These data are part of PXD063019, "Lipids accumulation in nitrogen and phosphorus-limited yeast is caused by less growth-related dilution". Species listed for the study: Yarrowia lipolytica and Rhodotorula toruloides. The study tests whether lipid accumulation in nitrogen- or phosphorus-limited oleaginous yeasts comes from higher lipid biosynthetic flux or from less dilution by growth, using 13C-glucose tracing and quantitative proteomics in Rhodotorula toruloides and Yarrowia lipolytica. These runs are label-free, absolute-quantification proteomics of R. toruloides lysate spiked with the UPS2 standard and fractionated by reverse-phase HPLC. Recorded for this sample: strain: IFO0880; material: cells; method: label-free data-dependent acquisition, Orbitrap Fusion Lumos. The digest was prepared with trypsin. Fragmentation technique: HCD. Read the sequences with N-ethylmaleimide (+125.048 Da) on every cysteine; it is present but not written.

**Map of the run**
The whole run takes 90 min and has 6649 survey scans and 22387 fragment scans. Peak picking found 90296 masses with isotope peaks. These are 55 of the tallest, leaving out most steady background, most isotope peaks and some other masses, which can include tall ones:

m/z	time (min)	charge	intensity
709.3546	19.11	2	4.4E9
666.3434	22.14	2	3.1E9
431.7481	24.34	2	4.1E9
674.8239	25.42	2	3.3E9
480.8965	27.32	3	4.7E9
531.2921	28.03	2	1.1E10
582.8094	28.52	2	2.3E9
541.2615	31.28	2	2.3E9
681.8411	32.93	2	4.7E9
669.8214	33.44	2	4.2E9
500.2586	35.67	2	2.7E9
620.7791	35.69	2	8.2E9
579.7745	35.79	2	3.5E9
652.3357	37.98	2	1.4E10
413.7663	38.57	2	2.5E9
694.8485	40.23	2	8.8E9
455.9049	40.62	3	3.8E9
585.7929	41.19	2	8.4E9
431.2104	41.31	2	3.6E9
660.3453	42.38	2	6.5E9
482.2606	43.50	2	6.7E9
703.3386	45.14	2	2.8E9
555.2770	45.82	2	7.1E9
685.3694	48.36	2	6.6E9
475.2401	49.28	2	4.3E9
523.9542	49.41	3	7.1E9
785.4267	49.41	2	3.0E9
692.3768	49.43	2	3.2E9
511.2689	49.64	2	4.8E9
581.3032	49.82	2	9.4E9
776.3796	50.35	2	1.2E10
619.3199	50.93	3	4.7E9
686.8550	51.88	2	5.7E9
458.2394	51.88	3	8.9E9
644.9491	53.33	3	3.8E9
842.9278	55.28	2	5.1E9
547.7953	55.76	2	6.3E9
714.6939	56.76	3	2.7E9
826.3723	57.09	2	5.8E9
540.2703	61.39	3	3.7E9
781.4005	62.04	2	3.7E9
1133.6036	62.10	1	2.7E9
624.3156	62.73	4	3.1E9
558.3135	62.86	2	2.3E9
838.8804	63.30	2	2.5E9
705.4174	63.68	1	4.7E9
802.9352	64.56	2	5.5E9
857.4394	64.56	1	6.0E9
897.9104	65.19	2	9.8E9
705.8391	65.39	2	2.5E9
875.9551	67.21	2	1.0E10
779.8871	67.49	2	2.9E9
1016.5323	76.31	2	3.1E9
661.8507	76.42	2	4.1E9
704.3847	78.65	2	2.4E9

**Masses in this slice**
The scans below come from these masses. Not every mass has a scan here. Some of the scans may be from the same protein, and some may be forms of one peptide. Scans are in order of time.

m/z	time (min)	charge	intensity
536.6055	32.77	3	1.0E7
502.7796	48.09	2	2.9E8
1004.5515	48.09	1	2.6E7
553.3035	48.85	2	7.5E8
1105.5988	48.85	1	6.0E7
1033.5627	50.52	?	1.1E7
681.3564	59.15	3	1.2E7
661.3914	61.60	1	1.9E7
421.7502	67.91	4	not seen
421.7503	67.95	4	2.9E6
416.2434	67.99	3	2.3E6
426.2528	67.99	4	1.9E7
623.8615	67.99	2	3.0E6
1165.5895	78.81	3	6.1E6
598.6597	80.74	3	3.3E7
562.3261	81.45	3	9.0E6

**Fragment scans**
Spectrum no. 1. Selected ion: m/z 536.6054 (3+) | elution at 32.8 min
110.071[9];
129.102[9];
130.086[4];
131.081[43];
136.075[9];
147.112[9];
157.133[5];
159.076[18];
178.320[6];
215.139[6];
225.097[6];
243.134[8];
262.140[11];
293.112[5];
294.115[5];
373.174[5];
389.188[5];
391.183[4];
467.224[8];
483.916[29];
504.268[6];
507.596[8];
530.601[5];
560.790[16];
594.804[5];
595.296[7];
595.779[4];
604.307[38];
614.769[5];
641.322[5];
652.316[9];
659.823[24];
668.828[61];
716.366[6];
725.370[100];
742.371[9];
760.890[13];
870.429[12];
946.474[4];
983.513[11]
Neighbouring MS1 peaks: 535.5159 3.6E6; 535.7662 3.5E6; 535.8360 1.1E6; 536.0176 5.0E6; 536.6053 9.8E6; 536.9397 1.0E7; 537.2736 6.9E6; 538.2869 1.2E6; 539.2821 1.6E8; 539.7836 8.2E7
Fragment ions: y12++ 725.37 | y11++ 668.83 | a2 131.08 | y10++ 604.31 | y12+++ 483.92 | y11-H2O++ 659.82 | b2 159.08 | y9++ 560.79 | y13++ 760.89 | y7 870.43 | y8 983.51 | y2 262.14 | y1 147.11 | H immonium 110.07 | y1-H2O 129.10 | y6 742.37 | internal IESH 467.22 | y13+++ 507.60 | internal IE 243.13 | y10-H2O++ 595.30 | internal IE-CO 215.14 | internal SH 225.10 | y12-H2O++ 716.37 | y4 504.27 | y5 641.32 | y3-H2O 373.17 | parent-H2O+++ 530.60 | y3 391.18 | y1-NH3 130.09
First choice: SAIESHIQTHLEDK
Confidence in the match: 99%
Competing matches: nothing close
Protein: Putative microtubule-associated protein (FGENESH: predicted gene_7.207, A0A0K3CL86)

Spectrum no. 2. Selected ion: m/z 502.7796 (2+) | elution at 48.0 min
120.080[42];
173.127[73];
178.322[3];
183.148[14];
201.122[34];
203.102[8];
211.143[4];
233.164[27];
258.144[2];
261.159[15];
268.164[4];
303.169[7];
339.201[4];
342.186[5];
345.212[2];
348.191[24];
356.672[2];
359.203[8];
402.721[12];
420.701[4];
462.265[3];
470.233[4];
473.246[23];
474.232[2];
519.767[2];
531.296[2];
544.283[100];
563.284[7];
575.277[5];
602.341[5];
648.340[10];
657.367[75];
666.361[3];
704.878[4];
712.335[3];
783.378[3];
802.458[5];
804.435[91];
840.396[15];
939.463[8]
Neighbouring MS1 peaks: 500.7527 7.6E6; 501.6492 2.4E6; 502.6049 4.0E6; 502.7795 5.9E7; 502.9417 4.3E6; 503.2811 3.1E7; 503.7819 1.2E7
Fragment ions: y5 544.28 | y7 804.44 | y6 657.37 | a2 173.13 | F immonium 120.08 | b2 201.12 | internal LF-CO 233.16 | b3 348.19 | y4 473.25 | internal LF 261.16 | y7++ 402.72 | y2 203.10 | y3 359.20 | internal ANR 342.19 | b7 802.46
First choice: SLFLANRPS
Confidence in the match: 99%
Competing matches: nothing close
Protein: 60S ribosomal protein L20 (FGENESH: predicted gene_13.173, A0A061BNJ5)

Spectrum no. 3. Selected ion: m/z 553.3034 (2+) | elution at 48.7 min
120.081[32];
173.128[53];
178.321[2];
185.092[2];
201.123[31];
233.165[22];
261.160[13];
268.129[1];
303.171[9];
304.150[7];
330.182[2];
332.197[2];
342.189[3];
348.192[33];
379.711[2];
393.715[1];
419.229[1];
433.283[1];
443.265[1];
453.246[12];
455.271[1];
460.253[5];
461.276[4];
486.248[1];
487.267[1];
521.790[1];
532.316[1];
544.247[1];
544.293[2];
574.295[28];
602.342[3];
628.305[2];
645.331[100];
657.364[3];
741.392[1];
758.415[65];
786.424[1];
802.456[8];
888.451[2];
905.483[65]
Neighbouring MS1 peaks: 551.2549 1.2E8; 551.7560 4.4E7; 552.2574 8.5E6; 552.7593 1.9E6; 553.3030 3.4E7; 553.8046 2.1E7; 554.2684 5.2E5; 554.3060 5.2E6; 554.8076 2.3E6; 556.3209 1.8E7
Against scan 2, this peptide measures about 101.05 Da heavier. Shared peaks include that scan's b2, b3 and b7. Moved by the same mass: scan 2's y2 to 304.15 (y3 here), y3 to 460.25 (y4 here), y4 to 574.30 (y5 here), y5 to 645.33 (y6 here), y6 to 758.42 (y7 here).
Fragment ions: y6 645.33 | y8 905.48 | y7 758.42 | a2 173.13 | b3 348.19 | F immonium 120.08 | b2 201.12 | y5 574.30 | internal LF-CO 233.17 | internal LF 261.16 | y8++ 453.25 | b7 802.46 | y3 304.15 | y4 460.25 | b4 461.28 | internal ANR 342.19 | y6-NH3 628.31 | y7++ 379.71 | internal FLA 332.20 | parent-H2O++ 544.29 | y8-NH3 888.45 | internal PS 185.09 | b3-H2O 330.18 | a4 433.28 | b5 532.32 | y7-NH3 741.39 | internal LANR 455.27 | b4-H2O 443.27
First choice: SLFLANRPST
Confidence in the match: 99%
Competing matches: nothing close
Protein: 60S ribosomal protein L20 (FGENESH: predicted gene_13.173, A0A061BNJ5)

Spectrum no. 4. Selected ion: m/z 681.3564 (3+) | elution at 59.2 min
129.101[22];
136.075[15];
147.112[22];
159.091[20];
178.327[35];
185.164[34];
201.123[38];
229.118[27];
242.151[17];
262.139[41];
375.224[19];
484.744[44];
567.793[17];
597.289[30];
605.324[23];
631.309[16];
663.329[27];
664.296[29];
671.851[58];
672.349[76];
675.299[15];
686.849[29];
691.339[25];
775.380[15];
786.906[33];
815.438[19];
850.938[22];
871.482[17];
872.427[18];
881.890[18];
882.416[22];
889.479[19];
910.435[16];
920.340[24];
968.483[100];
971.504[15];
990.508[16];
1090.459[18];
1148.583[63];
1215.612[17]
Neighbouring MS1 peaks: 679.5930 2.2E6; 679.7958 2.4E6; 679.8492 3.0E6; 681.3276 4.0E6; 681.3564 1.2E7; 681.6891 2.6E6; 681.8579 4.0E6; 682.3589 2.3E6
Fragment ions: y10 968.48 | y10++ 484.74 | a2 201.12 | y16++ 786.91 | y14++ 686.85 | y7 663.33 | b2 229.12 | y13++ 605.32 | y1-H2O 129.10 | y17++ 850.94 | y1 147.11 | b7-H2O 815.44 | internal AAV 242.15 | Y immonium 136.08
First choice: EVIQSLYAAVPAHTAADGTK
Confidence in the match: 90%
Competing matches: nothing close
Protein: Putative microtubule-associated protein (FGENESH: predicted gene_7.207, A0A0K3CL86)

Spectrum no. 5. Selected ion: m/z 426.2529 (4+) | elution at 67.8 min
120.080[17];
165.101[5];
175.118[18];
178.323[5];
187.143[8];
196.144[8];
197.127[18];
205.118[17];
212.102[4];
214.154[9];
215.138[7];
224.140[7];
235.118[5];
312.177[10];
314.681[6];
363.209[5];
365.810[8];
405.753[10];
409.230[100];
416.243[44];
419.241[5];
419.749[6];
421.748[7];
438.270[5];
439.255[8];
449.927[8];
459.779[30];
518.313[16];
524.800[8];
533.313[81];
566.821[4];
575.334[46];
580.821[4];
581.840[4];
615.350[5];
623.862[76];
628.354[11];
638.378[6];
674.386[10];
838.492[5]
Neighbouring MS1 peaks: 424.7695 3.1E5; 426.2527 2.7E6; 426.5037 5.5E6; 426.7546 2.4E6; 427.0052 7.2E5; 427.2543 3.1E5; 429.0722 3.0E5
Fragment ions: y3 409.23 | b9-H2O++ 533.31 | y10++ 623.86 | y9++ 575.33 | y10+++ 416.24 | b8-H2O++ 459.78 | internal LT-H2O 197.13 | y1 175.12 | y3++ 205.12 | F immonium 120.08 | y8++ 518.31 | internal PNLRF 628.35 | y11++ 674.39 | y2 312.18 | a2 214.15 | internal LT-CO 187.14 | y11+++ 449.93 | b4-NH3 439.26 | internal LT 215.14 | b2-H2O 224.14 | parent-H2O++++ 421.75 | b11-H2O++ 638.38 | b4-H2O 438.27 | y10-NH3++ 615.35 | internal PH 235.12 | b10-H2O++ 581.84 | internal PN 212.10 | y9-NH3++ 566.82
First choice: QLLTPNLRFPLPHR
Confidence in the match: 99%
Competing matches: nothing close
Protein: 60S ribosomal protein L20 (FGENESH: predicted gene_13.173, A0A061BNJ5)

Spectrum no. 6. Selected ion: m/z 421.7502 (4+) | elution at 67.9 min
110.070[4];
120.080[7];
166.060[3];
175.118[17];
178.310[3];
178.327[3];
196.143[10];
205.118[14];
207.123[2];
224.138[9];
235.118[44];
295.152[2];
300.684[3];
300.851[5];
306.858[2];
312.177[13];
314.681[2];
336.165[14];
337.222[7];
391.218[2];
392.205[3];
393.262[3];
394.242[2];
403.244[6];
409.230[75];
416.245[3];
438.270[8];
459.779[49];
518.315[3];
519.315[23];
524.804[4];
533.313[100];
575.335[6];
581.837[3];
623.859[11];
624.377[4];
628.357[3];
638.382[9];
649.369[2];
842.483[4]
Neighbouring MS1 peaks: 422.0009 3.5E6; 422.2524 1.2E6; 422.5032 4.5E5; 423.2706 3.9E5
Relative to scan 5, this peptide measures about 18.01 Da lighter. Recurring here: scan 5's y1, y2, y3, y3++, y8++, y9++, y10++ and y10+++.
Fragment ions: b9++ 533.31 | y3 409.23 | b8++ 459.78 | internal PH 235.12 | y13+++ 519.32 | y1 175.12 | y3++ 205.12 | y2 312.18 | y10++ 623.86 | b2-H2O 224.14 | b11++ 638.38 | b4 438.27 | F immonium 120.08 | b3-H2O 337.22 | y9++ 575.34 | b9-NH3++ 524.80 | H immonium 110.07 | y8++ 518.32 | y3-NH3 392.21 | b10++ 581.84 | internal PNLRF 628.36 | y10+++ 416.25 | y2-NH3 295.15 | internal PH-CO 207.12 | b6 649.37 | y3-H2O 391.22
First choice: QLLT[-18.0106]PNLRFPLPHR
Confidence in the match: 80%
Competing matches: something else, probability 20%
Protein: 60S ribosomal protein L20 (FGENESH: predicted gene_13.173, A0A061BNJ5), if the peptide is right

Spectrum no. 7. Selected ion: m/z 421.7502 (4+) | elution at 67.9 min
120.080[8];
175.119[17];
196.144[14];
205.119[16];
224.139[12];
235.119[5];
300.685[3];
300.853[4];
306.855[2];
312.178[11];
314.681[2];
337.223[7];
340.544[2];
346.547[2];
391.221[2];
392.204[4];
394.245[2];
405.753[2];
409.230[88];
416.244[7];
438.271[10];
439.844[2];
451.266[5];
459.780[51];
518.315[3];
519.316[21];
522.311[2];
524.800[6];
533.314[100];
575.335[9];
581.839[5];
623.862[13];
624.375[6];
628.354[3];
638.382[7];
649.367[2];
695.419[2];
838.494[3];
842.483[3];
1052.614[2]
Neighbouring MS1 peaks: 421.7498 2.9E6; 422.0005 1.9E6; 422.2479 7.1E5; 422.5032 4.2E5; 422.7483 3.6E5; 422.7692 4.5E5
Relative to scan 5, this peptide measures about 18.01 Da lighter. Recurring here: scan 5's y1, y2, y3, y3++, y8++, y9++, y10++ and y10+++.
Fragment ions: b9++ 533.31 | y3 409.23 | b8++ 459.78 | y13+++ 519.32 | y1 175.12 | y3++ 205.12 | y10++ 623.86 | b2-H2O 224.14 | y2 312.18 | b4 438.27 | y9++ 575.34 | F immonium 120.08 | b11++ 638.38 | b3-H2O 337.22 | y10+++ 416.24 | b9-NH3++ 524.80 | b8-NH3++ 451.27 | b10++ 581.84 | internal PH 235.12 | y3-NH3 392.20 | internal PNLRF 628.35 | y8++ 518.32 | y4 522.31 | b6 649.37 | y3-H2O 391.22
First choice: QLLT[-18.0106]PNLRFPLPHR
Confidence in the match: 80%
Competing matches: something else, probability 20%
Protein: 60S ribosomal protein L20 (FGENESH: predicted gene_13.173, A0A061BNJ5), if the peptide is right

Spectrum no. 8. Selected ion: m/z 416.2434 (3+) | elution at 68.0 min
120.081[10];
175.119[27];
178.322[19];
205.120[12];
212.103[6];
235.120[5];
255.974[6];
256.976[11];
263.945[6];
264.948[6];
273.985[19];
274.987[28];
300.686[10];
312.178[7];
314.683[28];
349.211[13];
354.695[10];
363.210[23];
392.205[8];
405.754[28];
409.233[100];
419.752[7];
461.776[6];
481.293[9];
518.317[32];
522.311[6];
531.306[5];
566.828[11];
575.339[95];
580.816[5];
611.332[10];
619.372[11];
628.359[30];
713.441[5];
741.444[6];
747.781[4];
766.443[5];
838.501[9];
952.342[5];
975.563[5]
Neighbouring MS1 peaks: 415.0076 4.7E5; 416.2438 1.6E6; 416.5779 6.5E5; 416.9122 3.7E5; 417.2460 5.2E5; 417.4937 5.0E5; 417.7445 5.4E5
Against scan 5, this peptide measures about 455.27 Da lighter. The two peak together, so the shorter may have broken off the longer in the ion source. Recurring here: scan 5's y1, y2, y3, y3++, y8++ and y9++.
Fragment ions: y3 409.23 | y9++ 575.34 | y8++ 518.32 | b5 628.36 | b5++ 314.68 | y1 175.12 | b6++ 363.21 | y3++ 205.12 | y9-NH3++ 566.83 | y5 619.37 | F immonium 120.08 | b6-NH3++ 354.70 | b5-NH3 611.33 | b4 481.29 | b7 838.50 | y3-NH3 392.21 | b7++ 419.75 | y2 312.18 | b2 212.10 | y4 522.31 | y7++ 461.78 | internal NLRF 531.31 | y6 766.44 | internal PH 235.12
First choice: PNLRFPLPHR
Confidence in the match: 99%
Competing matches: nothing close
Protein: 60S ribosomal protein L20 (FGENESH: predicted gene_13.173, A0A061BNJ5)

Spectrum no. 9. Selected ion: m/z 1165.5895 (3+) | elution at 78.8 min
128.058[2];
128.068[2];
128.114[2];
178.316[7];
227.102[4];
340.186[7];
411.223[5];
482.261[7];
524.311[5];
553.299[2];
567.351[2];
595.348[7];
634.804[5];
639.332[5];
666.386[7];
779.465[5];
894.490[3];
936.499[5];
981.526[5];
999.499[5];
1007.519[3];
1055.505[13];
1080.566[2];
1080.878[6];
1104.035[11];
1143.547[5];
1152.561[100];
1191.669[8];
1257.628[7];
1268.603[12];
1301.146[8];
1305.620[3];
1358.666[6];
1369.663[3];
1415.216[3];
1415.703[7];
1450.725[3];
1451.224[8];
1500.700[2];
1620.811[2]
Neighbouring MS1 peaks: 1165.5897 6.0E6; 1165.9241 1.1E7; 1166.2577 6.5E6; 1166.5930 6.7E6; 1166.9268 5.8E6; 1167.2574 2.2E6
Fragment ions: y23++ 1152.56 | y21++ 1055.51 | y13 1268.60 | y22++ 1104.04 | y26++ 1301.15 | y29++ isotope 1451.22 | b12 1191.67 | y25++ 1257.63 | b7 666.39 | b6 595.35 | b5 482.26 | internal PEI 340.19 | y27++ 1358.67 | y10 999.50 | internal APEI 411.22 | internal PEIAI 524.31 | y13++ 634.80 | b10 981.53 | y23-H2O++ 1143.55 | b8 779.47 | internal PE 227.10 | y14 1369.66 | y29++ 1450.73 | y28++ 1415.22 | b9 894.49 | a6 567.35 | y15 1500.70
First choice: LAAPEIAIDSPIPPPPQSSLMTPGDSHSGVVNSGR
Confidence in the match: 90%
Competing matches: nothing close
Protein: Putative microtubule-associated protein (FGENESH: predicted gene_7.207, A0A0K3CL86)

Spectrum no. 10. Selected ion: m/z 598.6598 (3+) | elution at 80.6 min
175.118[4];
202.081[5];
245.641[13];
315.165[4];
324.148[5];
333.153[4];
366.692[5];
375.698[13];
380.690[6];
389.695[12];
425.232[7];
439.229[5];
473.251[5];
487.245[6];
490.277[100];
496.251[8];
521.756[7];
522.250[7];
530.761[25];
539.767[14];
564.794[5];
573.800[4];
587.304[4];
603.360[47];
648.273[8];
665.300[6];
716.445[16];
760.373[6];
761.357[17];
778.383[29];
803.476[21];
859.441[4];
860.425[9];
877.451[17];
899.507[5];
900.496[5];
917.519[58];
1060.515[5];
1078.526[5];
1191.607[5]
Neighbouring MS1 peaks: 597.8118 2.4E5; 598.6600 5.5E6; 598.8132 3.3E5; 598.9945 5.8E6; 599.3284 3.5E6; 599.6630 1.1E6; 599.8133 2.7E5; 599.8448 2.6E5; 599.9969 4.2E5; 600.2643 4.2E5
Fragment ions: y4 490.28 | y8 917.52 | y5 603.36 | b7 778.38 | b10-H2O++ 530.76 | y7 803.48 | b7-NH3 761.36 | b8 877.45 | y6 716.45 | b10++ 539.77 | y4++ 245.64 | b7++ 389.70 | b8-NH3 860.43 | b9++ 496.25 | b6-NH3 648.27 | b7-H2O++ 380.69 | b6 665.30 | b9-H2O++ 487.25 | b7-H2O 760.37 | b8++ 439.23 | b10-H2O 1060.52 | y4-NH3 473.25 | b10 1078.53 | b6-H2O++ 324.15 | internal NS 202.08 | y8-NH3 900.50 | b11 1191.61 | y8-H2O 899.51 | y1 175.12 | b11-H2O++ 587.30 | b8-H2O 859.44 | b6++ 333.15 | internal NSL 315.17
First choice: QLGHDNLVNSLLPAFR
Confidence in the match: 99%
Competing matches: nothing close
Protein: BY PROTMAP: gi|647394773|emb|CDR36007.1| RHTO0S01e12134g1_1 [Rhodosporidium toruloides] (FGENESH: predicted gene_2.362, A0A0K3C9M3)

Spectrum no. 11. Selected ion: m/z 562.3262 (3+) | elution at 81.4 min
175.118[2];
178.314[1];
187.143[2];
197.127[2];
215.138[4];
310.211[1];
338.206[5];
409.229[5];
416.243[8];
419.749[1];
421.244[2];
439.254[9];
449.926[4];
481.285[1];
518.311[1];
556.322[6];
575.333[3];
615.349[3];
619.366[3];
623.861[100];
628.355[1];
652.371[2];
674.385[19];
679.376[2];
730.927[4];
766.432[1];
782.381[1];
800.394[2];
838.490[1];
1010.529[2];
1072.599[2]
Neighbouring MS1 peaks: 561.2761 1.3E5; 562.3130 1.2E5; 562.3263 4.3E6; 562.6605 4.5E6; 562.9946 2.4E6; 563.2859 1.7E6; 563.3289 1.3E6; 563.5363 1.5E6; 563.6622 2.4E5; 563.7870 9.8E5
Relative to scan 5, the neutral mass is about 17.03 Da lighter. The peaks in common include scan 5's y1, y3, y8++, y9++, y10++, y11++ and y11+++.
Fragment ions: y10++ 623.86 | y11++ 674.39 | b4 439.25 | parent-H2O+++ 556.32 | b3 338.21 | y3 409.23 | y12++ 730.93 | y11+++ 449.93 | internal LT 215.14 | y10-NH3++ 615.35 | y9++ 575.33 | y5 619.37 | a2 197.13 | internal LT-CO 187.14 | y1 175.12 | b4-H2O 421.24 | y8++ 518.31 | a3 310.21 | internal PNLR 481.29 | internal PNLRF 628.36 | y6 766.43
First choice: [-17.0265]-QLLTPNLRFPLPHR
Confidence in the match: 99%
Competing matches: nothing close
Protein: 60S ribosomal protein L20 (FGENESH: predicted gene_13.173, A0A061BNJ5)

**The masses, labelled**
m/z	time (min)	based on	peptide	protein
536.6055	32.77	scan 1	SAIESHIQTHLEDK	Putative microtubule-associated protein (A0A0K3CL86)
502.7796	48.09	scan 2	SLFLANRPS	60S ribosomal protein L20 (A0A061BNJ5)
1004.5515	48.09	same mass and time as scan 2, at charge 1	SLFLANRPS	60S ribosomal protein L20 (A0A061BNJ5)
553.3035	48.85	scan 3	SLFLANRPST	60S ribosomal protein L20 (A0A061BNJ5)
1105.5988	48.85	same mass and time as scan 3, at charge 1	SLFLANRPST	60S ribosomal protein L20 (A0A061BNJ5)
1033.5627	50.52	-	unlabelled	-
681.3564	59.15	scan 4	EVIQSLYAAVPAHTAADGTK	Putative microtubule-associated protein (A0A0K3CL86)
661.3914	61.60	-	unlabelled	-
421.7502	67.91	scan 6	QLLT[-18.0106]PNLRFPLPHR (uncertain)	60S ribosomal protein L20 (A0A061BNJ5), if the peptide is right
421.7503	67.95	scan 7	QLLT[-18.0106]PNLRFPLPHR (uncertain)	60S ribosomal protein L20 (A0A061BNJ5), if the peptide is right
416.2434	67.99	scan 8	PNLRFPLPHR	60S ribosomal protein L20 (A0A061BNJ5)
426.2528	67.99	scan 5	QLLTPNLRFPLPHR	60S ribosomal protein L20 (A0A061BNJ5)
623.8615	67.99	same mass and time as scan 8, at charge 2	PNLRFPLPHR	60S ribosomal protein L20 (A0A061BNJ5)
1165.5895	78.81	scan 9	LAAPEIAIDSPIPPPPQSSLMTPGDSHSGVVNSGR	Putative microtubule-associated protein (A0A0K3CL86)
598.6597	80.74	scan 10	QLGHDNLVNSLLPAFR	BY PROTMAP: gi|647394773|emb|CDR36007.1| RHTO0S01e12134g1_1 [Rhodosporidium toruloides] (A0A0K3C9M3)
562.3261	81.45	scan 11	[-17.0265]-QLLTPNLRFPLPHR	60S ribosomal protein L20 (A0A061BNJ5)

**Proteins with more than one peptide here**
- Scans 1, 4 and 9: 3 peptides of Putative microtubule-associated protein (FGENESH: predicted gene_7.207, A0A0K3CL86). These scans cover residues 149-183, 773-792 and 812-825 of its 889 residues.
- Scans 2, 3, 5, 8 and 11: 4 peptides of 60S ribosomal protein L20 (FGENESH: predicted gene_13.173, A0A061BNJ5). These scans cover residues 142-155 and 161-170 of its 172 residues. Scans 6 and 7 may belong here too.